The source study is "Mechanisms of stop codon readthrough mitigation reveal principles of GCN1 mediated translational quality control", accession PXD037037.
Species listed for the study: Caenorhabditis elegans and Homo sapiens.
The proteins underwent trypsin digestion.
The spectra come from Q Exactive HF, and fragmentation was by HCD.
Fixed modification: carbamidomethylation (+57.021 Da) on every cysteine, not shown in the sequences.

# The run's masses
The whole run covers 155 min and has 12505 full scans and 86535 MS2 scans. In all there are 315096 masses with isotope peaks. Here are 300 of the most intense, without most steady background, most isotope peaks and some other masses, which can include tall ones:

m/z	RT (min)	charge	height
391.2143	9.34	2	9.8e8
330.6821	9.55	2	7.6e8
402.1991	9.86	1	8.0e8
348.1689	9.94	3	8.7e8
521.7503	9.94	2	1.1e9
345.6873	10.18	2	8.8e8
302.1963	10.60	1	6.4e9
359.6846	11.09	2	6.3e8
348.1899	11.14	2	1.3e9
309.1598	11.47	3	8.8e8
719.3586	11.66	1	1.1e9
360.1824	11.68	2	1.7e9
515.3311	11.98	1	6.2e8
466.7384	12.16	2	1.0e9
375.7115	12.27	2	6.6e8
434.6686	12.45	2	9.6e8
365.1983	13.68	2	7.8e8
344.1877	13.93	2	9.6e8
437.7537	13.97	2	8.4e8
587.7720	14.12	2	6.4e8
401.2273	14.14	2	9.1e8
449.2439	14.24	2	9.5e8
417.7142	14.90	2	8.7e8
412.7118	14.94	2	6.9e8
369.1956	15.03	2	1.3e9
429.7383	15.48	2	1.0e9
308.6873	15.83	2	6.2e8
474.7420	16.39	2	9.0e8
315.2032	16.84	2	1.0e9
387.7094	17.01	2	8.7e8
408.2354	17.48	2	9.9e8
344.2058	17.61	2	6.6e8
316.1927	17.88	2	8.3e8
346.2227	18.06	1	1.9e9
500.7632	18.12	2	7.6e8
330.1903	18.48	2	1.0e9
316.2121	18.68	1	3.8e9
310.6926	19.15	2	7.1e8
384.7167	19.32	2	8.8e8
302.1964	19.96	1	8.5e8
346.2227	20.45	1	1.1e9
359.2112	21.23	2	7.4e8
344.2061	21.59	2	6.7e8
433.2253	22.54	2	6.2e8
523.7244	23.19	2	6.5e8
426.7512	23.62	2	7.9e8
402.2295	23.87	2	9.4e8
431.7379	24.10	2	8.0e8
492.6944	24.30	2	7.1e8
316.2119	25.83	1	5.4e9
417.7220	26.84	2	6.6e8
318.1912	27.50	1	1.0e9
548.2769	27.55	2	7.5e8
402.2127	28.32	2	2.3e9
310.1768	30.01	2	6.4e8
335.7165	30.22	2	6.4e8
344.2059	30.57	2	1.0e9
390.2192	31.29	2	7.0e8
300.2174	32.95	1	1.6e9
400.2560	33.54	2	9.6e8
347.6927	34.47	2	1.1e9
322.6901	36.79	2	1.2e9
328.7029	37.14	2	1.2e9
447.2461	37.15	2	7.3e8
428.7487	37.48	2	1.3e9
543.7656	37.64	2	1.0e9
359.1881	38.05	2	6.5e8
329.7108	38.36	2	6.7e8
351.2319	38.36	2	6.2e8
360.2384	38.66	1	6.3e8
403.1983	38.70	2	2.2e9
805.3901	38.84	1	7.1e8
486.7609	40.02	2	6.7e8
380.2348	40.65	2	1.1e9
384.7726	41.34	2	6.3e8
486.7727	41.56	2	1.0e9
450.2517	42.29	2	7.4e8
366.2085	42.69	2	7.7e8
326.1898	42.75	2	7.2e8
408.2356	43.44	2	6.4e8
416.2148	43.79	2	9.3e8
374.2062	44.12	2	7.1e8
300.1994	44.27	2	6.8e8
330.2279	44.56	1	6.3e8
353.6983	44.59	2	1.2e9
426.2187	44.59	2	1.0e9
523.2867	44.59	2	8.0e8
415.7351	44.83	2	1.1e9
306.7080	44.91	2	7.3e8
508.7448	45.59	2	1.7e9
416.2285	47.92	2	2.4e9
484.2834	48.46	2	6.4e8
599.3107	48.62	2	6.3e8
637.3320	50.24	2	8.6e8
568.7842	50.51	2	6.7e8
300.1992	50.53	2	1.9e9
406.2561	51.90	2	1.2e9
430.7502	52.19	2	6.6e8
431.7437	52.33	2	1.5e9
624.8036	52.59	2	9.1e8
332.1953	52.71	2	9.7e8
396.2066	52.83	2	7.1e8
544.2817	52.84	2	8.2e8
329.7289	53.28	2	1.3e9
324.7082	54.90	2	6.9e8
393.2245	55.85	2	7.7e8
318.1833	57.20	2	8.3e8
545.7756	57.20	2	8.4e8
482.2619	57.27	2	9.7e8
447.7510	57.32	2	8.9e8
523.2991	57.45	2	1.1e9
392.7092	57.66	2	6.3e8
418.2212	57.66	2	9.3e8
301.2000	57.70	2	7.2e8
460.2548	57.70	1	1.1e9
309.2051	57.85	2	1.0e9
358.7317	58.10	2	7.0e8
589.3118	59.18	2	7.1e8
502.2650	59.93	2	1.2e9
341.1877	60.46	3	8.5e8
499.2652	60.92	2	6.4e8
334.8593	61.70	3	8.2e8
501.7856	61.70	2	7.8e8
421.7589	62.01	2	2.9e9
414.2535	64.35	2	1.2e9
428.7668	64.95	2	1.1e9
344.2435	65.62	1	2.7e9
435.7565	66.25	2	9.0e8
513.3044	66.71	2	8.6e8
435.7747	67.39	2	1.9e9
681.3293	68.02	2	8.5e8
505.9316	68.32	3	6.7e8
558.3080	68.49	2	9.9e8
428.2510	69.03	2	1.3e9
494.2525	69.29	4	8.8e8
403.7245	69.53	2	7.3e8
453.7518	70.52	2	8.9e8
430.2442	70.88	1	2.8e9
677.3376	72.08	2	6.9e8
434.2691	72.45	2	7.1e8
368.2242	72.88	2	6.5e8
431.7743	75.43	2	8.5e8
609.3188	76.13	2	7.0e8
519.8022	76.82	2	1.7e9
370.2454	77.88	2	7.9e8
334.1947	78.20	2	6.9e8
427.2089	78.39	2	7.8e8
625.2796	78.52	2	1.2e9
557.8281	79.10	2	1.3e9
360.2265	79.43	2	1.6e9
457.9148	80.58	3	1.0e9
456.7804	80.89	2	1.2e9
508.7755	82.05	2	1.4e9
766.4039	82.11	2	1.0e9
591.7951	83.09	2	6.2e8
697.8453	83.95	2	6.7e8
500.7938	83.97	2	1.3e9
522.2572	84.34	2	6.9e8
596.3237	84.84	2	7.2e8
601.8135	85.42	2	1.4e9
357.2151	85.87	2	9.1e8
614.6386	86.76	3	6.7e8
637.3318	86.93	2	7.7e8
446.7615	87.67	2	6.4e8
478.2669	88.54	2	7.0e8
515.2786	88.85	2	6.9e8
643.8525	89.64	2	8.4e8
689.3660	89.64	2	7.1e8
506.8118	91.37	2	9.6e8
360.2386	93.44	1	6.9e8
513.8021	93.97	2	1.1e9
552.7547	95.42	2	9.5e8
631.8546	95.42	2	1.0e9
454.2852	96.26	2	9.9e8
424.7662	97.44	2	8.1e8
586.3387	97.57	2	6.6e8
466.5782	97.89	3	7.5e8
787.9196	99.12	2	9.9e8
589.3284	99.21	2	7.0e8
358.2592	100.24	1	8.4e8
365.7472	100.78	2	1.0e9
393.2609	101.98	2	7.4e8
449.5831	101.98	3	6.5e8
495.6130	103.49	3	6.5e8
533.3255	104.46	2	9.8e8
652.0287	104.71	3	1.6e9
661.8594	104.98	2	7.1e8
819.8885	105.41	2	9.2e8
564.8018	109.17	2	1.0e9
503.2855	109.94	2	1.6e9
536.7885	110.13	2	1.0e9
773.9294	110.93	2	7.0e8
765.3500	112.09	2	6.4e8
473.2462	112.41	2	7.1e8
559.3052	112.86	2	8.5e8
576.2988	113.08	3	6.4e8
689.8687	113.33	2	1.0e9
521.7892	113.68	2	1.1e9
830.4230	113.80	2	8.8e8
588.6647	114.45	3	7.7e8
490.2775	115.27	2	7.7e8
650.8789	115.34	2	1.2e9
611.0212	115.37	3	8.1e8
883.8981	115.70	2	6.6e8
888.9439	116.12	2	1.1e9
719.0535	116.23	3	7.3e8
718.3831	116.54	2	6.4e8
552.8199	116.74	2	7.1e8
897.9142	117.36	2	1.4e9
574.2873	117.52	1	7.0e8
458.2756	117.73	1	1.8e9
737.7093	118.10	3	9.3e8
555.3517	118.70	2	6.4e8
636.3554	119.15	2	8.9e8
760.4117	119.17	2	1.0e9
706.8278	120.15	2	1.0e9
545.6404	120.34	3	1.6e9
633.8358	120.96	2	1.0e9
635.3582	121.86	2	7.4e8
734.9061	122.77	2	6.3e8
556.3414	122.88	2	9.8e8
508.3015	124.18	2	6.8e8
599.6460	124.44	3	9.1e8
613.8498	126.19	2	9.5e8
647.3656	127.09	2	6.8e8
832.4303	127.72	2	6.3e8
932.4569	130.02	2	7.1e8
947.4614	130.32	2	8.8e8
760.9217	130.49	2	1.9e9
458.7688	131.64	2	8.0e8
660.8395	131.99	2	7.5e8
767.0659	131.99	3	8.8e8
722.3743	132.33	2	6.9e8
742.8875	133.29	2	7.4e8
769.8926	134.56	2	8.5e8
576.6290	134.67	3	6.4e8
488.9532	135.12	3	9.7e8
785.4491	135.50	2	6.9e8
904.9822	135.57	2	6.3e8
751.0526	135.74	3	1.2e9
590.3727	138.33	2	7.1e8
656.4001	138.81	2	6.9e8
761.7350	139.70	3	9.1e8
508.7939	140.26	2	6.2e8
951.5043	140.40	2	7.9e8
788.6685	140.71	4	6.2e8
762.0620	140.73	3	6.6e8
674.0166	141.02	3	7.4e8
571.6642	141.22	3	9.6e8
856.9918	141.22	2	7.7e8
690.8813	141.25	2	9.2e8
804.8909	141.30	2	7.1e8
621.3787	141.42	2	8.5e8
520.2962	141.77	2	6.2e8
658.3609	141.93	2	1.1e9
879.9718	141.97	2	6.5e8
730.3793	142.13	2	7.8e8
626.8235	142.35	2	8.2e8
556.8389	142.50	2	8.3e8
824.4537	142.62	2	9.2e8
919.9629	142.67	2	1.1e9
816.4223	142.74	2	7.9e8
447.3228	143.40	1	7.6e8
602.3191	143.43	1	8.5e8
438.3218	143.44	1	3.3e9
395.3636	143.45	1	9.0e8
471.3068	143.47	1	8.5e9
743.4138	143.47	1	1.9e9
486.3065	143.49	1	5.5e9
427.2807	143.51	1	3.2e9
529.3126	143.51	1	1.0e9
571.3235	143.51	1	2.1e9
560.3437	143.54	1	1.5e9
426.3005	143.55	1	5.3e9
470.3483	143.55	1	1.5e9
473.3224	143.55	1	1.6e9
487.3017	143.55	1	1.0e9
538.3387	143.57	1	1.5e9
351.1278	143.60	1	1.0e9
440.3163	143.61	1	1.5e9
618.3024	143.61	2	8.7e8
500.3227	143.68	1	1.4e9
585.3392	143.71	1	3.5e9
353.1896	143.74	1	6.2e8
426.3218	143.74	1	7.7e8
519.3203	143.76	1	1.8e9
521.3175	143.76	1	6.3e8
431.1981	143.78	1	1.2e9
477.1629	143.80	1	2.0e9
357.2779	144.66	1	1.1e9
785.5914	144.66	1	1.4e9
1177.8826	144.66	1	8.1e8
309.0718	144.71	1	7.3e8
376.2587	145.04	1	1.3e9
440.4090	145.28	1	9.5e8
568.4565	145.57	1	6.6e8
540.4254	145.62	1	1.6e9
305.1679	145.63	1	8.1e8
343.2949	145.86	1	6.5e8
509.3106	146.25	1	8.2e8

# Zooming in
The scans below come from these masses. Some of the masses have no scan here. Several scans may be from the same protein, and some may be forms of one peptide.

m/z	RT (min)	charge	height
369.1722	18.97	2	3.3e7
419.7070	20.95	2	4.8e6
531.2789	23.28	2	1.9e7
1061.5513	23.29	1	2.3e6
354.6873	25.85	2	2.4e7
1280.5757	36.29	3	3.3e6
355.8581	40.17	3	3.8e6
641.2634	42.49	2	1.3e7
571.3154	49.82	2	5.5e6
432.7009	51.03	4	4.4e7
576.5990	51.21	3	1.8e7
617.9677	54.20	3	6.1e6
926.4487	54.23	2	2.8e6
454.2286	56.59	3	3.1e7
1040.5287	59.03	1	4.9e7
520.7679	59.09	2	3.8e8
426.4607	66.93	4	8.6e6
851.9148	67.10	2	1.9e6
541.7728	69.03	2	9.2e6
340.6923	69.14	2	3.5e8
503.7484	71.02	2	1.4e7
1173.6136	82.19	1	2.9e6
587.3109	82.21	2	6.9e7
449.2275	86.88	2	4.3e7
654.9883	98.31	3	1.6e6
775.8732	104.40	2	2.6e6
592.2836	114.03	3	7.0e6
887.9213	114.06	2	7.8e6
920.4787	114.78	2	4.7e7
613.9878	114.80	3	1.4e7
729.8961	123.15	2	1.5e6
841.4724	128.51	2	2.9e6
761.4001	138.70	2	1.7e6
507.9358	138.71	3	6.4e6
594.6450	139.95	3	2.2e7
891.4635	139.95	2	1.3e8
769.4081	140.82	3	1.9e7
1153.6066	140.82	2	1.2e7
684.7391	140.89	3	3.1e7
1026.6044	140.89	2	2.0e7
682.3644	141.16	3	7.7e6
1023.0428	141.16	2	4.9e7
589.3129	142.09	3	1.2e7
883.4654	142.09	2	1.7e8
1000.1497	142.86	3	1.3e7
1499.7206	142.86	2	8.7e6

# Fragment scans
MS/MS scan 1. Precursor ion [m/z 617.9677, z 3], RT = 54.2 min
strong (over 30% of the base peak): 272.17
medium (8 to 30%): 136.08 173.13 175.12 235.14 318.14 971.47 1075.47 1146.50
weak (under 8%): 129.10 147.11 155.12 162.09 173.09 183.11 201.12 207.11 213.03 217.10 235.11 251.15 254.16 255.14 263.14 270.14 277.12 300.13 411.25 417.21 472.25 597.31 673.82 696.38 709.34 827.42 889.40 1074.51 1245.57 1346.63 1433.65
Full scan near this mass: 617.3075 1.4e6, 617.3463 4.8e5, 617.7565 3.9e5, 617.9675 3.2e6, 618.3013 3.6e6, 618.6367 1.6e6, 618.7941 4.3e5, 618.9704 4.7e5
Rank 1: FSTVAGESGSADTVRDPR, probability 90%
Assignments: internal TV-CO = 173.13, y1+ = 175.12, internal TV-H2O = 183.11, internal TV = 201.12, a2+ = 207.11, b2-H2O+ = 217.10, b2+ = 235.11, y2-NH3+ = 255.14, y2+ = 272.17, b3-H2O+ = 318.14, b4-H2O+ = 417.21, internal DTVR = 472.25, y13++ = 673.82, y14++ = 709.34, y13+ = 1346.63

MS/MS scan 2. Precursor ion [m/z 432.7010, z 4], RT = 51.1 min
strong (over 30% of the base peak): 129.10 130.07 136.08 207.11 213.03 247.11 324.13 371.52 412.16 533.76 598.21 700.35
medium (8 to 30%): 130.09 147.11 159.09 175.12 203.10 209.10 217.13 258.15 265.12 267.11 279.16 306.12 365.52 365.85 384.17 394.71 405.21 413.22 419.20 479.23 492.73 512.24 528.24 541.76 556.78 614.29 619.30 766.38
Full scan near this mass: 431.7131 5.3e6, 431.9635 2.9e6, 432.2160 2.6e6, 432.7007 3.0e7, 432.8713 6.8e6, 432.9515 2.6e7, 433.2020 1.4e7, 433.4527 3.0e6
Rank 1: EYHADIREWDHEK, probability 99%
Assignments: y1-H2O+ = 129.10, y2-NH3++ = 130.07, y1-NH3+ = 130.09, imm. Y = 136.08, y1+ = 147.11, imm. W = 159.09, y3++ = 207.11, internal HA = 209.10, y2-H2O+ = 258.15, a2+ = 265.12, internal HE = 267.11, internal HAD = 324.13, y8+++ = 371.52, b3-H2O+ = 412.16, y3+ = 413.22, y11+++ = 479.23, y4+ = 528.24, y8++ = 556.78, y9++ = 614.29

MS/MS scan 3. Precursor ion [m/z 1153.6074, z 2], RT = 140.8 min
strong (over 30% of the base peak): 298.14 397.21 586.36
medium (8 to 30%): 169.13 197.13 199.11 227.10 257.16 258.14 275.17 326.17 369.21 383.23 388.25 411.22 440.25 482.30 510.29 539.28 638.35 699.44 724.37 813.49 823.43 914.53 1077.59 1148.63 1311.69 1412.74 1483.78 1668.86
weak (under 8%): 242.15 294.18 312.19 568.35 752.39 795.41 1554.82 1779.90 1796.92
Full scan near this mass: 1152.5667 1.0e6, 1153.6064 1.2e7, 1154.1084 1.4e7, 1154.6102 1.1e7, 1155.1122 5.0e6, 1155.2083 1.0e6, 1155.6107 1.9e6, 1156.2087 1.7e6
Rank 1: VPEAIQNAATYAYTNLPTIQK, probability 99%
Assignments: a2+ = 169.13, b2+ = 197.13, internal PT = 199.11, internal PE = 227.10, internal IQ = 242.15, y2-H2O+ = 257.16, y2-NH3+ = 258.14, y2+ = 275.17, internal LPT-H2O = 294.18, internal PEA = 298.14, internal LPT = 312.19, b3+ = 326.17, a4+ = 369.21, y3+ = 388.25, b4+ = 397.21, internal PEAI = 411.22, internal PTIQ = 440.25, a5+ = 482.30, b5+ = 510.29, internal PEAIQ = 539.28, y5-H2O+ = 568.35, y5+ = 586.36, b6+ = 638.35, y6+ = 699.44, b7+ = 752.39, y7+ = 813.49, b8+ = 823.43, y8+ = 914.53, y9+ = 1077.59, y10+ = 1148.63, y11+ = 1311.69, y12+ = 1412.74, y13+ = 1483.78, y14+ = 1554.82, y15+ = 1668.86, y16-NH3+ = 1779.90, y16+ = 1796.92

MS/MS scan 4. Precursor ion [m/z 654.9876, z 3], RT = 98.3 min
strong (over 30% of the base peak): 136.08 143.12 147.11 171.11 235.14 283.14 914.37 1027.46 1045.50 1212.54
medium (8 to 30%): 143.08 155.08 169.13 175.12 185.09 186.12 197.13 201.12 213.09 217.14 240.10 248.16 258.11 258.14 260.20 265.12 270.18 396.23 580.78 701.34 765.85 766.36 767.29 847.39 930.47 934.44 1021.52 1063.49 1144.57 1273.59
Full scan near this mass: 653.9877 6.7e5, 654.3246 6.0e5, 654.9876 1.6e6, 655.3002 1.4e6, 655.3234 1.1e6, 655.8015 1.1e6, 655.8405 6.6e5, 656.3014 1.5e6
Rank 1: GIVYEQEVDYSRFETK, probability 99%
Assignments: imm. Y = 136.08, a2+ = 143.12, y1+ = 147.11, b2+ = 171.11, internal EQ-H2O = 240.10, y2+ = 248.16, internal EQ = 258.11, b3+ = 270.18, y11++ = 701.34, y12++ = 765.85, y13++ = 847.39, y7+ = 930.47, y8+ = 1045.50, y9+ = 1144.57, y10+ = 1273.59

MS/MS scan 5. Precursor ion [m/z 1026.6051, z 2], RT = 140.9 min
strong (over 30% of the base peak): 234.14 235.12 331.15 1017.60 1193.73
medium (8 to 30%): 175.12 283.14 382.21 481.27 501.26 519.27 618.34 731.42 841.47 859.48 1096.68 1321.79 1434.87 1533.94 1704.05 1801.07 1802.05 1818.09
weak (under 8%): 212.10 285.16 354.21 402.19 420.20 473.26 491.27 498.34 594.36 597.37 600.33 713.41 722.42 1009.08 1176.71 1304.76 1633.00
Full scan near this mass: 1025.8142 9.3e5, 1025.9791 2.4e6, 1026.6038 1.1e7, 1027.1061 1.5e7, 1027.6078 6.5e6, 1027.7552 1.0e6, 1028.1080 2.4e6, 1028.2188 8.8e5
Rank 1: HPNAVVLQPPTVTISPLIR, probability 99%
Assignments: y1+ = 175.12, internal PN = 212.10, b2+ = 235.12, internal PNA = 283.14, internal NAV = 285.16, b3-H2O+ = 331.15, internal PNAV = 382.21, b4-H2O+ = 402.19, b4+ = 420.20, a5+ = 491.27, y4+ = 498.34, b5-H2O+ = 501.26, b5+ = 519.27, internal PNAVVL = 594.36, y11++ = 597.37, b6-H2O+ = 600.33, b6+ = 618.34, b7-H2O+ = 713.41, b7+ = 731.42, b8-H2O+ = 841.47, b8+ = 859.48, precursor-H2O++ = 1017.60, y10+ = 1096.68, y11-NH3+ = 1176.71, y11+ = 1193.73, y12-NH3+ = 1304.76, y12+ = 1321.79, y13+ = 1434.87, y14+ = 1533.94, y15+ = 1633.00, y16+ = 1704.05, y17-NH3+ = 1801.07, y17+ = 1818.09

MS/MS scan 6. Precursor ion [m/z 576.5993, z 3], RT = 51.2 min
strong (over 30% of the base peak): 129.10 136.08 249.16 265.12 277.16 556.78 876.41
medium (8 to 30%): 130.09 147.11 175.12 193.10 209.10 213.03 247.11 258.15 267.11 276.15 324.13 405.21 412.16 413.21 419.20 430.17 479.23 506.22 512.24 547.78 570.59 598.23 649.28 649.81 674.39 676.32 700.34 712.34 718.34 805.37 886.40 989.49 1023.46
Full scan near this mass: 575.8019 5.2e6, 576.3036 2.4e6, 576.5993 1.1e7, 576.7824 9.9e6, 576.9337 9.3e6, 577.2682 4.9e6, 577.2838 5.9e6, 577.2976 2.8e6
The same neutral mass as scan 2, at another charge and at about the same time. Recurring here: scan 2's y1+, y3+, y8++ and y11+++.
Rank 1: EYHADIREWDHEK, probability 99%
Assignments: y1-H2O+ = 129.10, y1-NH3+ = 130.09, imm. Y = 136.08, y1+ = 147.11, internal HA = 209.10, y2-H2O+ = 258.15, a2+ = 265.12, internal HE = 267.11, y2+ = 276.15, internal HAD = 324.13, b3-H2O+ = 412.16, y3+ = 413.21, b3+ = 430.17, y11+++ = 479.23, y8-H2O++ = 547.78, y8++ = 556.78, precursor-H2O+++ = 570.59, b5-H2O+ = 598.23, b10-H2O++ = 649.28, y10++ = 649.81, y11++ = 718.34

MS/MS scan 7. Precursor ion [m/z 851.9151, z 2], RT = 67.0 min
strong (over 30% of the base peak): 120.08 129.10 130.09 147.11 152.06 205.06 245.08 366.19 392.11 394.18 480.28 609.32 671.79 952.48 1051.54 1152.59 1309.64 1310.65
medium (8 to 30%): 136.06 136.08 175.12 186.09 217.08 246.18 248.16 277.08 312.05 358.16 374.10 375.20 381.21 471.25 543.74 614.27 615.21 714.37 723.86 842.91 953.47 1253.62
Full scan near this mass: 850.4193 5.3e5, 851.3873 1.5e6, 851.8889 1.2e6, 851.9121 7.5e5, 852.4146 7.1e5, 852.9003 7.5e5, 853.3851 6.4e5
Rank 1: GAGAHGYFEVTHDITK, probability 99%
Assignments: imm. F = 120.08, y1-H2O+ = 129.10, y1-NH3+ = 130.09, imm. Y = 136.08, y1+ = 147.11, b3+ = 186.09, y2+ = 248.16, a5+ = 366.19, b5+ = 394.18, b7+ = 614.27, b13++ = 671.79, y6+ = 714.37, y12++ = 723.86, precursor-H2O++ = 842.91, y11+ = 1309.64, y11+ iso1 = 1310.65

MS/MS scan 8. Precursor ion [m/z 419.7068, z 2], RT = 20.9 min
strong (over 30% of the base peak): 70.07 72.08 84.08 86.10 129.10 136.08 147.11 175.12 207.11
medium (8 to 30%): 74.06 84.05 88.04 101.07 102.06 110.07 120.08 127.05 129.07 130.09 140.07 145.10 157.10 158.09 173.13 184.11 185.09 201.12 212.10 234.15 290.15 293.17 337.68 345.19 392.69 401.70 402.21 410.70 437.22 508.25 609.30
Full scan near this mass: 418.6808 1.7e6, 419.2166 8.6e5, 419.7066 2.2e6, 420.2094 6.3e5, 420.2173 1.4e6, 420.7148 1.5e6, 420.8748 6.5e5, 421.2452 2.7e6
Rank 1: QTTAFDR, probability 99%
Assignments: imm. T = 74.06, imm. Q-NH3 = 84.05, imm. D = 88.04, a1+ = 101.07, imm. F = 120.08, y1-NH3+ = 158.09, y1+ = 175.12, b2-H2O+ = 212.10, y2+ = 290.15, precursor-H2O++ = 410.70, y3+ = 437.22, y4+ = 508.25, y5+ = 609.30

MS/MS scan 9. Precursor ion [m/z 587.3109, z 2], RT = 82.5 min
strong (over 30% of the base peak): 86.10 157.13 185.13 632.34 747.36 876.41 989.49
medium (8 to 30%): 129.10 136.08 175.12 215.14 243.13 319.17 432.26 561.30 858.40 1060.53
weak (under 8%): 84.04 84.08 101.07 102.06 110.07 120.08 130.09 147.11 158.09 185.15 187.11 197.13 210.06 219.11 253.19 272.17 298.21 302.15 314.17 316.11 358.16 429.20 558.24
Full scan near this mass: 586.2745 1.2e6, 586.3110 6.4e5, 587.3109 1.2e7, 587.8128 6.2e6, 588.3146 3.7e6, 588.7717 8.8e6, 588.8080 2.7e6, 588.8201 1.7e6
Rank 1: LALEDAEIGSR, probability 99%
Assignments: imm. E-H2O = 84.04, imm. L/I = 86.10, imm. E = 102.06, a2+ = 157.13, y1-NH3+ = 158.09, y1+ = 175.12, b2+ = 185.13, internal LE-CO = 215.14, internal LE = 243.13, b3+ = 298.21, y3-NH3+ = 302.15, internal ALE = 314.17, internal EDA = 316.11, y3+ = 319.17, internal LED = 358.16, internal ALED = 429.20, y4+ = 432.26, y5+ = 561.30, y6+ = 632.34, y7+ = 747.36, y8-H2O+ = 858.40, y8+ = 876.41, y9+ = 989.49, y10+ = 1060.53

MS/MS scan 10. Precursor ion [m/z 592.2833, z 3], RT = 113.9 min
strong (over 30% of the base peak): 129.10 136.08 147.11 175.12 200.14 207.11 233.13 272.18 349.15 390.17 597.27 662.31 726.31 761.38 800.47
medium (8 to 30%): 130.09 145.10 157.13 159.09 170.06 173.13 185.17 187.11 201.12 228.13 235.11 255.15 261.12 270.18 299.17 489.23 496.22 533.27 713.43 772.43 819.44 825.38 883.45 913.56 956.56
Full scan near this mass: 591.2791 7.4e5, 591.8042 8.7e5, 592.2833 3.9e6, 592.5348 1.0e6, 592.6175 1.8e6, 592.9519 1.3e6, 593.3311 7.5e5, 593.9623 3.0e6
Rank 1: AYNIPYEVVETSM(ox)SR, probability 99%
Assignments: imm. Y = 136.08, y1+ = 175.12, a2+ = 207.11, b2+ = 235.11, b3+ = 349.15, internal PYE = 390.17, internal PYEV = 489.23, y4+ = 496.22, y5-CH4SO+ = 533.27, y5+ = 597.27, y6-CH4SO+ = 662.31, y6+ = 726.31, y7-CH4SO+ = 761.38, y7+ = 825.38

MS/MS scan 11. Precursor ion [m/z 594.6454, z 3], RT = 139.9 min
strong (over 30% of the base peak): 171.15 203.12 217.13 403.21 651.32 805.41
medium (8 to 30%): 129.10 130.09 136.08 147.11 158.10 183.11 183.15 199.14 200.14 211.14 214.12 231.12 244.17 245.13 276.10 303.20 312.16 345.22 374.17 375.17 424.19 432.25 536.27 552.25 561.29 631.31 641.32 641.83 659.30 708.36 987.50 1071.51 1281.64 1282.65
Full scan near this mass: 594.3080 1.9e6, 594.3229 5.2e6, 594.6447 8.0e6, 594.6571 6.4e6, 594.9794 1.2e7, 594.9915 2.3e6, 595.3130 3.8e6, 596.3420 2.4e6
Rank 1: YLM(ox)QVVNIPFEEGVK, probability 99%
Assignments: y1-H2O+ = 129.10, y1-NH3+ = 130.09, imm. Y = 136.08, y1+ = 147.11, y3+ = 303.20, internal PFE = 374.17, internal M(ox)QV = 375.17, y7++ = 403.21, b3+ = 424.19, y4+ = 432.25, b4+ = 552.25, y5+ = 561.29, b5+ = 651.32, internal PFEEGV = 659.30, y6+ = 708.36, y7+ = 805.41

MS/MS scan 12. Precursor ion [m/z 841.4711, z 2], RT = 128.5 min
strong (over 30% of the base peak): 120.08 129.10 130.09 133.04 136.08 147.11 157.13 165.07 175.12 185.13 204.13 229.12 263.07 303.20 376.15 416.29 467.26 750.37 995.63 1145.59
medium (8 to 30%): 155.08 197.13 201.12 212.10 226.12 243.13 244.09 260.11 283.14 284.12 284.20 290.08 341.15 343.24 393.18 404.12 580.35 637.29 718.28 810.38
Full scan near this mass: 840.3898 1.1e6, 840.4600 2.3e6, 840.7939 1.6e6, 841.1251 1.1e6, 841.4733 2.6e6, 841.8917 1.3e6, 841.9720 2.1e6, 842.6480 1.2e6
Rank 1: IAVCENPQIQILVGK, probability 99%
Assignments: y1-H2O+ = 129.10, y1-NH3+ = 130.09, imm. C(cam) = 133.04, y1+ = 147.11, a2+ = 157.13, b2+ = 185.13, y2+ = 204.13, b3+ = 284.20, y3+ = 303.20, internal ENP = 341.15, internal CEN = 404.12, y4+ = 416.29, internal PQIQ = 467.26, internal PQIQI = 580.35, y9+ = 995.63

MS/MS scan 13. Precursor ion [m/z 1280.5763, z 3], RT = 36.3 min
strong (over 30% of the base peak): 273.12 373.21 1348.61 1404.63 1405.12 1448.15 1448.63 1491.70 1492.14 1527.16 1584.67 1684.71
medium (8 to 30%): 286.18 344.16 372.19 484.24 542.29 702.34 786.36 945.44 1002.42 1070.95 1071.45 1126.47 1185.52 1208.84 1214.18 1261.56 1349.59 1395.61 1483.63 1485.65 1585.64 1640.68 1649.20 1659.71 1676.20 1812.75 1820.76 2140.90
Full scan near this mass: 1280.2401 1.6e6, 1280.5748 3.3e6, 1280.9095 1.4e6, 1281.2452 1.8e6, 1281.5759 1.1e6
Rank 1: VVSGQAEDASSPSQQVQHTQDSSHSSTQNENSQPEK selected as M+1, probability 90%
Assignments: internal SGQ = 273.12, b3+ = 286.18, internal SQQ = 344.16, internal VSGQ = 372.19, y3+ = 373.21, y4-NH3+ = 484.24, b6+ = 542.29, y6+ = 702.34, b8+ = 786.36, y8+ = 945.44, y18++ = 1002.42, y19++ = 1070.95, y19++ iso1 = 1071.45, y20-NH3++ = 1126.47, y34+++ = 1214.18, y11+ = 1261.56, y12+ = 1348.61, y25-H2O++ = 1395.61, y25++ = 1404.63, y26++ = 1448.15, y13+ = 1485.65, y28++ = 1527.16, y29++ = 1584.67, y30-NH3++ = 1640.68, y30++ = 1649.20, y15+ = 1659.71, y31-NH3++ = 1676.20, y31++ = 1684.71, y34++ = 1820.76, y19+ = 2140.90

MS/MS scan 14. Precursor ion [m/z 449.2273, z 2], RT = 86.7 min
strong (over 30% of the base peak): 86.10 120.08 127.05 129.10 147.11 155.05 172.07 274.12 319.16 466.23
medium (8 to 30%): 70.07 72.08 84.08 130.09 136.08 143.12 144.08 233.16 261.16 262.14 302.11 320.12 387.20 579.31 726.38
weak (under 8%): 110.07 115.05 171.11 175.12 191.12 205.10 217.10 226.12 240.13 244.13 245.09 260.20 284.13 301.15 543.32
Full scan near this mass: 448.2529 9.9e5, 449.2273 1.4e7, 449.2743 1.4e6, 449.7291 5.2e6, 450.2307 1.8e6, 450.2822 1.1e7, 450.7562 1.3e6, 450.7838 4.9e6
Rank 1: GNFLFGDK, probability 99%
Assignments: imm. K-NH3 = 84.08, imm. L/I = 86.10, imm. F = 120.08, y1-H2O+ = 129.10, y1-NH3+ = 130.09, a2+ = 144.08, y1+ = 147.11, b2-NH3+ = 155.05, b2+ = 172.07, internal FG = 205.10, internal FL-CO = 233.16, y2-H2O+ = 244.13, internal FL = 261.16, y2+ = 262.14, y3-H2O+ = 301.15, b3-NH3+ = 302.11, y3+ = 319.16, internal FGD = 320.12, y4+ = 466.23, y5+ = 579.31, y6+ = 726.38

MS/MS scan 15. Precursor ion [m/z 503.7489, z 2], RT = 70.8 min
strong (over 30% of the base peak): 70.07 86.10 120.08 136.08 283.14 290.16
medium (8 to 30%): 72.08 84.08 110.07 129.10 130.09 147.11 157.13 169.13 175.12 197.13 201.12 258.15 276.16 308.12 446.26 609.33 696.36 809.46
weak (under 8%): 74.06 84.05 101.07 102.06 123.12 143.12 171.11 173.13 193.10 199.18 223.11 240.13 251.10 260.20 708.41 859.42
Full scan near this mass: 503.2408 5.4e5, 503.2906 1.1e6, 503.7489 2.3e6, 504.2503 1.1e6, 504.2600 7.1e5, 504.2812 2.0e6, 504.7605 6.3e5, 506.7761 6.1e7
Rank 1: FYSYGLEK, probability 95%
Assignments: imm. E-H2O = 84.05, imm. K-NH3 = 84.08, imm. L/I = 86.10, imm. E = 102.06, imm. F = 120.08, y1-H2O+ = 129.10, y1-NH3+ = 130.09, imm. Y = 136.08, internal GL-CO = 143.12, y1+ = 147.11, internal GL = 171.11, internal YS-CO = 223.11, internal YS = 251.10, y2-H2O+ = 258.15, y2+ = 276.16, a2+ = 283.14, internal SYG = 308.12, y4+ = 446.26, y5+ = 609.33, y6+ = 696.36, y7+ = 859.42

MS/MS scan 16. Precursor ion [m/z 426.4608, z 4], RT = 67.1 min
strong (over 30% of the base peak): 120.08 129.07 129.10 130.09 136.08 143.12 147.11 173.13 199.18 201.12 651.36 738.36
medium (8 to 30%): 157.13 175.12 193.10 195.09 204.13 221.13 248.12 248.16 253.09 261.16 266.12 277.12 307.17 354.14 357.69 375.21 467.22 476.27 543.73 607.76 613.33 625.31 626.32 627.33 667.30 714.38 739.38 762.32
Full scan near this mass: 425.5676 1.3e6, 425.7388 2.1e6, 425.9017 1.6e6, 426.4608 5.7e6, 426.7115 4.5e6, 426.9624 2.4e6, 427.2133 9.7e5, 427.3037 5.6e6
Rank 1: GAGAHGYFEVTHDITK, probability 90%
Assignments: imm. F = 120.08, b2+ = 129.07, y1-H2O+ = 129.10, y1-NH3+ = 130.09, imm. Y = 136.08, y1+ = 147.11, y2+ = 248.16, internal GAH = 266.12, y5++ = 307.17, internal THD = 354.14, y6++ = 357.69, internal EVTH = 467.22, y4+ = 476.27, y5+ = 613.33, y6+ = 714.38

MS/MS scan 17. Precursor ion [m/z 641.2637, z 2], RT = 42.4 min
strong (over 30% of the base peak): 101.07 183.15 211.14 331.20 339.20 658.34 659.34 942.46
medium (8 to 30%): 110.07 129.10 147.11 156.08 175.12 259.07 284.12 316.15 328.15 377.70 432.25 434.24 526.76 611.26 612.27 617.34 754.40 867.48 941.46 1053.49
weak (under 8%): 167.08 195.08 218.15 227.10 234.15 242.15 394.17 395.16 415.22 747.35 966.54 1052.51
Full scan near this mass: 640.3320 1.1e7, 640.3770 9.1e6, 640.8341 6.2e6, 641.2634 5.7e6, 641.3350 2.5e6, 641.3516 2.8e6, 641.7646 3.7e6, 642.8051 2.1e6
Rank 1: EM(ox)EEGDIEDAK, probability 90%
Assignments: y1-H2O+ = 129.10, y1+ = 147.11, y2+ = 218.15, b2-H2O+ = 259.07, y3-NH3+ = 316.15, y7+ = 747.35
Apparently also in the isolation window: SDIVLHQQVSR/2 at m/z 641.35, with y1+ = 175.12, b4+ = 415.22, y5+ = 617.34, y6+ = 754.40, y7+ = 867.48, y8+ = 966.54

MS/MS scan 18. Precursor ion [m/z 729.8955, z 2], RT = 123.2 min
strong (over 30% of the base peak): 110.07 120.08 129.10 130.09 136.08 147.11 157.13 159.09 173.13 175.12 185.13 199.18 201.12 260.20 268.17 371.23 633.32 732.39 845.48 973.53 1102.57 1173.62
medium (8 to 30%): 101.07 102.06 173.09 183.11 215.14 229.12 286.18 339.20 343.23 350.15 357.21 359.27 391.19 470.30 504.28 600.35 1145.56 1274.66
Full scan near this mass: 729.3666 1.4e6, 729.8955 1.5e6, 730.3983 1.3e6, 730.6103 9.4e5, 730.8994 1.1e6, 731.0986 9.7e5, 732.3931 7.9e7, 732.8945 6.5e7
Rank 1: ALTAEQIVELSER, probability 99%
Assignments: imm. Q = 101.07, imm. E = 102.06, a2+ = 157.13, y1+ = 175.12, b2+ = 185.13, b3-H2O+ = 268.17, b3+ = 286.18, b4-H2O+ = 339.20, b4+ = 357.21, y3+ = 391.19, y4+ = 504.28, y5+ = 633.32, y6+ = 732.39, y7+ = 845.48, y8+ = 973.53, y9+ = 1102.57, y10+ = 1173.62, y11+ = 1274.66

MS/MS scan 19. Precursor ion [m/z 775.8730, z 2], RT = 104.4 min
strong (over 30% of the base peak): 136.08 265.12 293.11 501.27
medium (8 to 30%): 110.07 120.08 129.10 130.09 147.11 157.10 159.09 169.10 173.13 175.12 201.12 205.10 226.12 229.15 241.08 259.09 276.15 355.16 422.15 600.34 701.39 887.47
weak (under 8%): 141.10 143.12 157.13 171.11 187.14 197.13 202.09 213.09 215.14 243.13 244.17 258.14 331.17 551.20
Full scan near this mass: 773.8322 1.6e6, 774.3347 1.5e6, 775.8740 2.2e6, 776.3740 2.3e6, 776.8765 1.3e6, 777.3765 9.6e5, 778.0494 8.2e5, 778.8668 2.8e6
Rank 1: YEEELWTVPQEK, probability 99%
Assignments: y1-H2O+ = 129.10, y1-NH3+ = 130.09, imm. Y = 136.08, y1+ = 147.11, imm. W = 159.09, internal TV-CO = 173.13, internal VP = 197.13, internal TV = 201.12, internal EL-CO = 215.14, internal PQ = 226.12, internal EE-H2O = 241.08, internal EL = 243.13, y2-H2O+ = 258.14, internal EE = 259.09, a2+ = 265.12, y2+ = 276.15, b2+ = 293.11, internal PQE = 355.16, b3+ = 422.15, y4+ = 501.27, b4+ = 551.20, y5+ = 600.34, y6+ = 701.39, y7+ = 887.47

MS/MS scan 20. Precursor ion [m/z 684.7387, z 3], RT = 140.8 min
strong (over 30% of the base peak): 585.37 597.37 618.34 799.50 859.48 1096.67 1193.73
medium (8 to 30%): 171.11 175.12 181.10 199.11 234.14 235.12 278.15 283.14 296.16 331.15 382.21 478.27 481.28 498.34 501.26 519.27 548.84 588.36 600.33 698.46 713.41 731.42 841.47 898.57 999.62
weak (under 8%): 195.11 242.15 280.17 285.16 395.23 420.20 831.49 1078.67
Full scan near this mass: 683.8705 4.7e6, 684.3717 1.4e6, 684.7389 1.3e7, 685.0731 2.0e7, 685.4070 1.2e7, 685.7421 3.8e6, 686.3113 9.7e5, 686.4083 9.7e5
Same neutral mass as scan 5, in a different charge state and at about the same time. Shared peaks include that scan's b6+, b7+, b8+, y1+, y4+, y10+, y11+ and y11++.
Rank 1: HPNAVVLQPPTVTISPLIR, probability 99%
Assignments: internal AV = 171.11, y1+ = 175.12, internal PT-H2O = 181.10, internal PP = 195.11, internal PT = 199.11, b2+ = 235.12, internal LQ = 242.15, internal PPT-H2O = 278.15, internal PNA = 283.14, internal NAV = 285.16, internal PPT = 296.16, b3-H2O+ = 331.15, internal PNAV = 382.21, internal PPTV = 395.23, b4+ = 420.20, internal PNAVV = 481.28, y4+ = 498.34, b5-H2O+ = 501.26, b5+ = 519.27, y10++ = 548.84, y5+ = 585.37, y11-H2O++ = 588.36, y11++ = 597.37, b6-H2O+ = 600.33, b6+ = 618.34, y6+ = 698.46, b7-H2O+ = 713.41, b7+ = 731.42, y7+ = 799.50, a8+ = 831.49, b8-H2O+ = 841.47, b8+ = 859.48, y8+ = 898.57, y9+ = 999.62, y10-H2O+ = 1078.67, y10+ = 1096.67, y11+ = 1193.73

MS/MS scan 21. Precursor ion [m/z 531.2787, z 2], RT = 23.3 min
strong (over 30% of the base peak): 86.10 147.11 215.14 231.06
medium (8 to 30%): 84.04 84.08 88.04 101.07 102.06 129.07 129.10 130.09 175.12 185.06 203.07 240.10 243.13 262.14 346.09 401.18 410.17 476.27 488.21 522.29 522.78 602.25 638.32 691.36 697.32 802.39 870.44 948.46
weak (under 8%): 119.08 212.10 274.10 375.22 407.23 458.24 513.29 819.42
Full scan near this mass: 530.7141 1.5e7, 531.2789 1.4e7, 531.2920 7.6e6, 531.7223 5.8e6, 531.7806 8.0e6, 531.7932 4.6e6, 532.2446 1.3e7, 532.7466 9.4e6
Rank 1: IEQNTTIDK, probability 99%
Assignments: imm. E-H2O = 84.04, imm. K-NH3 = 84.08, imm. L/I = 86.10, imm. D = 88.04, imm. Q = 101.07, imm. E = 102.06, y1-H2O+ = 129.10, y1-NH3+ = 130.09, y1+ = 147.11, a2+ = 215.14, b2+ = 243.13, y2+ = 262.14, y3+ = 375.22, y4+ = 476.27, y6+ = 691.36, y7-NH3+ = 802.39, y7+ = 819.42, y8+ = 948.46

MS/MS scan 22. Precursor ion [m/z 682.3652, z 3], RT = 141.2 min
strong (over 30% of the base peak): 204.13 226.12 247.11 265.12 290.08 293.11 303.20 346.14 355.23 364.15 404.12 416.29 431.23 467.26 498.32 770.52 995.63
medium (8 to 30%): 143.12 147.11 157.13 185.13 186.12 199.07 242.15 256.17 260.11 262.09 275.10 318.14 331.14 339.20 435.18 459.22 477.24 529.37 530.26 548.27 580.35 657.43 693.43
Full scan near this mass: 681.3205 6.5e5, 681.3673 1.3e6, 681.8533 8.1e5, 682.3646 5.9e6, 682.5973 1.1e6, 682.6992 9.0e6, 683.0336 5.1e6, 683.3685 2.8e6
Against scan 12, the neutral mass is about 363.15 Da heavier. The peaks in common include that scan's y1+, y2+, y3+, y4+ and y9+. Moved by the same mass: that scan's b2+ to 548.27 (b5+ here).
Rank 1: EYAIAVCENPQIQILVGK, probability 99%
Assignments: y1+ = 147.11, internal AI-CO = 157.13, internal AI = 185.13, y2-H2O+ = 186.12, y2+ = 204.13, internal PQ = 226.12, internal QI = 242.15, internal AIA = 256.17, internal VC = 260.11, internal CE-CO = 262.09, a2+ = 265.12, b2-H2O+ = 275.10, internal CE = 290.08, b2+ = 293.11, y3+ = 303.20, internal AVC = 331.14, internal PQI = 339.20, b3-H2O+ = 346.14, internal IQI = 355.23, b3+ = 364.15, internal CEN = 404.12, y4+ = 416.29, b4-H2O+ = 459.22, internal PQIQ = 467.26, b4+ = 477.24, y9++ = 498.32, y5+ = 529.37, b5-H2O+ = 530.26, b5+ = 548.27, internal PQIQI = 580.35, y6+ = 657.43, internal PQIQIL = 693.43, y7+ = 770.52, y9+ = 995.63

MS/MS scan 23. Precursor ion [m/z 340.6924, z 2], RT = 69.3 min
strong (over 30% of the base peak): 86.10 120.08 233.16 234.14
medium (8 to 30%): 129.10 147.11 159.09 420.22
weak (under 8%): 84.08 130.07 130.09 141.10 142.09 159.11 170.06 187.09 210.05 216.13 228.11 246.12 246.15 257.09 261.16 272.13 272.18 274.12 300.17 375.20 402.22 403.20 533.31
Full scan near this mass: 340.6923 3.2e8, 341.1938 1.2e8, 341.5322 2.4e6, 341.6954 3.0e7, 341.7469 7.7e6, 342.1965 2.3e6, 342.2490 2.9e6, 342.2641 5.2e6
Rank 1: unidentified

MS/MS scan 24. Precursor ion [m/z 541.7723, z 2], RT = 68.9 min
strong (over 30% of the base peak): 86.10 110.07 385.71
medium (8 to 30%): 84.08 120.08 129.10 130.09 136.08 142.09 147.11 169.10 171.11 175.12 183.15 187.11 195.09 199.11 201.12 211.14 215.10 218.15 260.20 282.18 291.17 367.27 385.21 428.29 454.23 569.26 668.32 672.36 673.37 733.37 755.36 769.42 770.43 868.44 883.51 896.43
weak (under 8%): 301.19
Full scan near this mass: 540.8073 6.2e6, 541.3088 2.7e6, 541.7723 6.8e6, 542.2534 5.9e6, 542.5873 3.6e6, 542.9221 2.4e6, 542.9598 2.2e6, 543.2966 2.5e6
Rank 1: VDISVDYGSK, probability 99%
Assignments: imm. K-NH3 = 84.08, imm. L/I = 86.10, y1-H2O+ = 129.10, y1-NH3+ = 130.09, imm. Y = 136.08, y1+ = 147.11, a2+ = 187.11, b2+ = 215.10, y3+ = 291.17, y4+ = 454.23, y5+ = 569.26, y6+ = 668.32, y7+ = 755.36, y8+ = 868.44

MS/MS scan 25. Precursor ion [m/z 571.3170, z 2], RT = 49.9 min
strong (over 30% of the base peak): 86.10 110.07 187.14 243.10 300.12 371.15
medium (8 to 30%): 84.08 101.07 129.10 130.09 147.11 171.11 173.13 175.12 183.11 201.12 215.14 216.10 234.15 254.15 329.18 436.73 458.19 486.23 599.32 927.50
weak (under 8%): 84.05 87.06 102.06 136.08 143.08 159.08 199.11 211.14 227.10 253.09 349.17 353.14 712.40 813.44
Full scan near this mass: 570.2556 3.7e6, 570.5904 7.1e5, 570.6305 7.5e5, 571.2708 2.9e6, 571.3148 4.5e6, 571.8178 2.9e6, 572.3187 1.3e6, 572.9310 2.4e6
Rank 1: TLNTILHDSK, probability 99%
Assignments: imm. K-NH3 = 84.08, imm. L/I = 86.10, imm. N = 87.06, imm. H = 110.07, y1-H2O+ = 129.10, y1-NH3+ = 130.09, y1+ = 147.11, a2+ = 187.14, b2+ = 215.14, internal NT = 216.10, y2+ = 234.15, internal HD = 253.09, b3+ = 329.18, y3+ = 349.17, y4+ = 486.23, y5+ = 599.32, y6+ = 712.40, y7+ = 813.44, y8+ = 927.50

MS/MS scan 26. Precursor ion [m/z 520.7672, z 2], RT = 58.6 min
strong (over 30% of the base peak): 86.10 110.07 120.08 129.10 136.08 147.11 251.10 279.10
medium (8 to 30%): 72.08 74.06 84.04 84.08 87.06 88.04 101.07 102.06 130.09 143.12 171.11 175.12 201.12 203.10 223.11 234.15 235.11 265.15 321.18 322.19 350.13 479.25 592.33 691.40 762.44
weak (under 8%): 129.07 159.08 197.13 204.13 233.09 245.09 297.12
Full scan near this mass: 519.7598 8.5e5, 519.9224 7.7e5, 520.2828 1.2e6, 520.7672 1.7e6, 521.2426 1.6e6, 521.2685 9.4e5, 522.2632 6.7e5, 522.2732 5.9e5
Rank 1: DYAVLSASSK, probability 99%
Assignments: imm. V = 72.08, imm. K-NH3 = 84.08, imm. L/I = 86.10, a1+ = 88.04, y1-H2O+ = 129.10, y1-NH3+ = 130.09, imm. Y = 136.08, internal AV-CO = 143.12, y1+ = 147.11, internal SA = 159.08, internal AV = 171.11, internal LS = 201.12, y2+ = 234.15, internal YA = 235.11, a2+ = 251.10, b2+ = 279.10, y3+ = 321.18, b3+ = 350.13, y5+ = 479.25, y6+ = 592.33, y7+ = 691.40, y8+ = 762.44

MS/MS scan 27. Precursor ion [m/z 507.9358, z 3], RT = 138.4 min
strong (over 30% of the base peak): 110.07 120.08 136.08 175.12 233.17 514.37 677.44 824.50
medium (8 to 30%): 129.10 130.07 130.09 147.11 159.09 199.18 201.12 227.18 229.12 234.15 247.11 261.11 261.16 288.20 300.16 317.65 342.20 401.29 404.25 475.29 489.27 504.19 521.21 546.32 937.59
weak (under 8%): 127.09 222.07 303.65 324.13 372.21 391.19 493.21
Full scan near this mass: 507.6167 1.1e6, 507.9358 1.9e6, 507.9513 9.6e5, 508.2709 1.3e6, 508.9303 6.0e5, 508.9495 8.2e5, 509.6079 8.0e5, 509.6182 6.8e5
Rank 1: M(ox)ADNHLFYILIR, probability 99%
Assignments: imm. H = 110.07, imm. F = 120.08, imm. Y = 136.08, y1+ = 175.12, internal IL-CO = 199.18, internal IL = 227.18, internal LF-CO = 233.17, internal LF = 261.16, y2+ = 288.20, y3+ = 401.29, y4+ = 514.37, b5-CH4SO+ = 521.21, y5+ = 677.44, y6+ = 824.50, y7+ = 937.59

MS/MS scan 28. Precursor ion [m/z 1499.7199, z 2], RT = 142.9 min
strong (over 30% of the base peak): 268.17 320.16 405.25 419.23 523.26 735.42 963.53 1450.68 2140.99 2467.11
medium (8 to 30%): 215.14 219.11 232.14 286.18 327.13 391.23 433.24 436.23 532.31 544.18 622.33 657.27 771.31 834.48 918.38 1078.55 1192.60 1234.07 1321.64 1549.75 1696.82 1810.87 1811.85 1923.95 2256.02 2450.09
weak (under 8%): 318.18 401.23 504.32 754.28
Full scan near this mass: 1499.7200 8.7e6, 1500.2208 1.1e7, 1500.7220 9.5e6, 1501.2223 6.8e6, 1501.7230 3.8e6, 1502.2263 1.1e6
Rank 1: ITAFVPNDGCLNFVEENDEVLVSGFGR, probability 99%
Assignments: b2+ = 215.14, internal AF = 219.11, y2+ = 232.14, b3-H2O+ = 268.17, b3+ = 286.18, internal AFV = 318.18, internal TAF = 320.16, internal PND = 327.13, a4+ = 405.25, internal TAFV = 419.23, b4+ = 433.24, y4+ = 436.23, a5+ = 504.32, y5+ = 523.26, b5+ = 532.31, internal PNDGC = 544.18, y6+ = 622.33, internal PNDGCL = 657.27, y7+ = 735.42, y8+ = 834.48, y9+ = 963.53, y10+ = 1078.55, y11+ = 1192.60, y22++ = 1234.07, y12+ = 1321.64, y13+ = 1450.68, y14+ = 1549.75, y15+ = 1696.82, y16+ = 1810.87, y17+ = 1923.95, y19+ = 2140.99, y20+ = 2256.02, y22-NH3+ = 2450.09, y22+ = 2467.11

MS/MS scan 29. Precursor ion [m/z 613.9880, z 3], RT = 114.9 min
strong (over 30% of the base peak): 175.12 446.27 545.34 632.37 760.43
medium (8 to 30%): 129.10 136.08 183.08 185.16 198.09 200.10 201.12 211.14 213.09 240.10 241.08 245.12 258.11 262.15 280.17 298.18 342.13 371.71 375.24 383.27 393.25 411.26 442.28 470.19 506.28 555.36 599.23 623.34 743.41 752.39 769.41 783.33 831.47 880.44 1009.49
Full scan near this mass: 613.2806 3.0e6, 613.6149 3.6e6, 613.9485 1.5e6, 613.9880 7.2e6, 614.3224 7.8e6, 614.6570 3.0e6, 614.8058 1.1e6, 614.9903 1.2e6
Rank 1: IPSLPDEQEAQSVALSR, probability 98%
Assignments: y1+ = 175.12, internal AQ = 200.10, internal SL = 201.12, b2+ = 211.14, internal PD = 213.09, internal EQ-H2O = 240.10, y2-NH3+ = 245.12, internal EQ = 258.11, y2+ = 262.15, b3-H2O+ = 280.17, b3+ = 298.18, internal PDE = 342.13, y7-H2O++ = 371.71, y3+ = 375.24, a4+ = 383.27, b4-H2O+ = 393.25, b4+ = 411.26, y4+ = 446.27, internal PDEQ = 470.19, y5+ = 545.34, internal PDEQE = 599.23, b6+ = 623.34, y6+ = 632.37, y7-NH3+ = 743.41, b7+ = 752.39, y7+ = 760.43, y8+ = 831.47, b8+ = 880.44, b9+ = 1009.49

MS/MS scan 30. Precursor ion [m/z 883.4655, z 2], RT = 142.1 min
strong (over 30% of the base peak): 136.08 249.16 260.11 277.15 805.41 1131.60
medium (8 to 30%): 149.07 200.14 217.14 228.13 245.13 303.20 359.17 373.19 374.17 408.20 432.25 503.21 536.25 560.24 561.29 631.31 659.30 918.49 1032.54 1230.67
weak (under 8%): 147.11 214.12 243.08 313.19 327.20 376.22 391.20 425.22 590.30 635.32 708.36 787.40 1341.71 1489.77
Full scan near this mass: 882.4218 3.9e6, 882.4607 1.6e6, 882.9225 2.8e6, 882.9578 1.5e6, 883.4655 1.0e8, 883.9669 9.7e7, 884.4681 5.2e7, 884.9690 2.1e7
Against scan 11, this peptide measures about 16.00 Da lighter. Recurring here: scan 11's y1+, y3+, y4+, y5+, y6+ and y7+. Shifted by that mass: that scan's b3+ to 408.20, b4+ to 536.25, b5+ to 635.32.
Rank 1: YLMQVVNIPFEEGVK, probability 99%
Assignments: imm. Y = 136.08, y1+ = 147.11, internal QV-CO = 200.14, internal VN = 214.12, internal LM-CO = 217.14, internal QV = 228.13, internal LM = 245.13, a2+ = 249.16, internal MQ = 260.11, b2+ = 277.15, y3+ = 303.20, internal VVN = 313.19, internal QVV = 327.20, internal MQV = 359.17, internal LMQ = 373.19, internal PFE = 374.17, b3+ = 408.20, y4+ = 432.25, internal PFEE = 503.21, b4+ = 536.25, internal PFEEG = 560.24, y5+ = 561.29, b5+ = 635.32, internal PFEEGV = 659.30, y6+ = 708.36, y7-H2O+ = 787.40, y7+ = 805.41, y8+ = 918.49, y9+ = 1032.54, y10+ = 1131.60, y11+ = 1230.67, y12-NH3+ = 1341.71, y13+ = 1489.77

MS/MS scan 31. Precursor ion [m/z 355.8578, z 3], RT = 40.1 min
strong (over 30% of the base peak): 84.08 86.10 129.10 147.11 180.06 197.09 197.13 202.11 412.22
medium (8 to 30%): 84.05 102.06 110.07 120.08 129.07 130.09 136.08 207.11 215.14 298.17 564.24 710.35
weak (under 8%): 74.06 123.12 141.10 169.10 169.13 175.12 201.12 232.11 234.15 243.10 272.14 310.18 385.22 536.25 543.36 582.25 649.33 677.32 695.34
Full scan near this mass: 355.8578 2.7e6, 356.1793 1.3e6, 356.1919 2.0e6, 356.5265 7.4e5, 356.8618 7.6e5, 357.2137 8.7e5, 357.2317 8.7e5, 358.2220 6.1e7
Rank 1: EILDRYEK, probability 95%
Assignments: y1++ = 74.06, imm. E-H2O = 84.05, imm. K-NH3 = 84.08, imm. L/I = 86.10, a1+ = 102.06, y1-H2O+ = 129.10, y1-NH3+ = 130.09, imm. Y = 136.08, y1+ = 147.11, a2+ = 215.14, y4++ = 298.17, internal LDR = 385.22, y6++ = 412.22, internal DRYE = 564.24, y5+ = 710.35

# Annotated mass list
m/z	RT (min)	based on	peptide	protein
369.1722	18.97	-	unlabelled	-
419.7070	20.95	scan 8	QTTAFDR	lnp-1
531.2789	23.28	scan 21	IEQNTTIDK	lnp-1
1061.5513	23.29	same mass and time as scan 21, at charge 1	IEQNTTIDK	lnp-1
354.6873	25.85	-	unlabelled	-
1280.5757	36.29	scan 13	VVSGQAEDASSPSQQVQHTQDSSHSSTQNENSQPEK selected as M+1	larp-1
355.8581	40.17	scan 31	EILDRYEK	lnp-1
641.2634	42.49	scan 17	EM(ox)EEGDIEDAK	imp-2
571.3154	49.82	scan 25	TLNTILHDSK	gmap-1
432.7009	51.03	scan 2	EYHADIREWDHEK	ATP synthase F(0) complex subunit e, mitochondrial (Q21732)
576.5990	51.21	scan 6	EYHADIREWDHEK	ATP synthase F(0) complex subunit e, mitochondrial (Q21732)
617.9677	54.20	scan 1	FSTVAGESGSADTVRDPR	ctl-1 (or a close relative)
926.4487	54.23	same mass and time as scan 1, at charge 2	FSTVAGESGSADTVRDPR	ctl-1 (or a close relative)
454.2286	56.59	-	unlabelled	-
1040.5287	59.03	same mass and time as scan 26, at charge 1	DYAVLSASSK	DUF1525 domain-containing protein (Q18943)
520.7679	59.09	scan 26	DYAVLSASSK	DUF1525 domain-containing protein (Q18943)
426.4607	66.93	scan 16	GAGAHGYFEVTHDITK	ctl-1
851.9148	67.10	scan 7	GAGAHGYFEVTHDITK	ctl-1
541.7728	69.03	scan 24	VDISVDYGSK	larp-1
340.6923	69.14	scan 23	unlabelled	-
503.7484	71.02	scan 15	FYSYGLEK	larp-1 (or a close relative)
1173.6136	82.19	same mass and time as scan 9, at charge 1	LALEDAEIGSR	larp-1
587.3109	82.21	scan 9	LALEDAEIGSR	larp-1
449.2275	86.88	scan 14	GNFLFGDK	cdr-4
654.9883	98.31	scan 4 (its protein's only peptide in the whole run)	GIVYEQEVDYSRFETK	C01A2.2 (rests on one peptide)
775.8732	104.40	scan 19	YEEELWTVPQEK	larp-1
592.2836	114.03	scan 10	AYNIPYEVVETSM(ox)SR	cdr-4
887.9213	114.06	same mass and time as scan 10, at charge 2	AYNIPYEVVETSM(ox)SR	cdr-4
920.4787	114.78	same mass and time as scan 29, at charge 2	IPSLPDEQEAQSVALSR	cdr-4
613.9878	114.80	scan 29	IPSLPDEQEAQSVALSR	cdr-4
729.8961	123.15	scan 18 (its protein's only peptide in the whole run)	ALTAEQIVELSER	stau-1 (rests on one peptide)
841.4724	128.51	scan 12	IAVCENPQIQILVGK	DUF1525 domain-containing protein (Q18943)
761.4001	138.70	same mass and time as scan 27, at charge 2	M(ox)ADNHLFYILIR	cdr-4
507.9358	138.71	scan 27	M(ox)ADNHLFYILIR	cdr-4
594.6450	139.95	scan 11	YLM(ox)QVVNIPFEEGVK	ATP synthase F(0) complex subunit e, mitochondrial (Q21732)
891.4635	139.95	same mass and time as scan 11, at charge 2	YLM(ox)QVVNIPFEEGVK	ATP synthase F(0) complex subunit e, mitochondrial (Q21732)
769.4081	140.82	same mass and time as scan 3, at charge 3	VPEAIQNAATYAYTNLPTIQK	imp-2
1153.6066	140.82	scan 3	VPEAIQNAATYAYTNLPTIQK	imp-2
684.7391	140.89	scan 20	HPNAVVLQPPTVTISPLIR	ATP synthase F(0) complex subunit e, mitochondrial (Q21732)
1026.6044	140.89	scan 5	HPNAVVLQPPTVTISPLIR	ATP synthase F(0) complex subunit e, mitochondrial (Q21732)
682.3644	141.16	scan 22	EYAIAVCENPQIQILVGK	DUF1525 domain-containing protein (Q18943)
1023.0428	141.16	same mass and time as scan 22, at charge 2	EYAIAVCENPQIQILVGK	DUF1525 domain-containing protein (Q18943)
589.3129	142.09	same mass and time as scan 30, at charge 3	YLMQVVNIPFEEGVK	ATP synthase F(0) complex subunit e, mitochondrial (Q21732)
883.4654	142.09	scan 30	YLMQVVNIPFEEGVK	ATP synthase F(0) complex subunit e, mitochondrial (Q21732)
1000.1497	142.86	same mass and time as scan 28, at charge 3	ITAFVPNDGCLNFVEENDEVLVSGFGR	rps-23
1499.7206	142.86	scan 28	ITAFVPNDGCLNFVEENDEVLVSGFGR	rps-23

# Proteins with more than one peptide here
- Scans 1, 7 and 16: 2 peptides of Catalase-2 (ctl-1, O61235). These scans cover residues 74-89 and 109-126 of its 497 residues. 1 of the peptides could also come from a close relative.
- Scans 2, 5, 6, 11, 20 and 30: 3 peptides of ATP synthase F(0) complex subunit e, mitochondrial (CELE_R04F11.2, Q21732). These scans cover residues 7-25, 48-60 and 82-96 of its 107 residues.
- Scans 3 and 17: 2 peptides of Intramembrane protease 2 (imp-2, P49049). These scans cover residues 146-166 and 223-233 of its 468 residues.
- Scans 8, 21 and 31: 3 peptides of Endoplasmic reticulum junction formation protein lunapark-1 (lnp-1, Q17667). These scans cover residues 129-145 and 212-218 of its 342 residues.
- Scans 9, 13, 15, 19 and 24: 5 peptides of La-related protein 1 (larp-1, D5MCN2). These scans cover residues 13-48, 265-274, 840-851, 1054-1064 and 1073-1080 of its 1150 residues. 1 of the peptides could also come from a close relative.
- Scans 10, 14, 27 and 29: 4 peptides of CaDmium Responsive (cdr-4, G5EDZ7). These scans cover residues 73-87, 119-147 and 218-225 of its 277 residues.
- Scans 12, 22 and 26: 3 peptides of DUF1525 domain-containing protein (d1054.10, Q18943). These scans cover residues 89-106 and 119-128 of its 188 residues.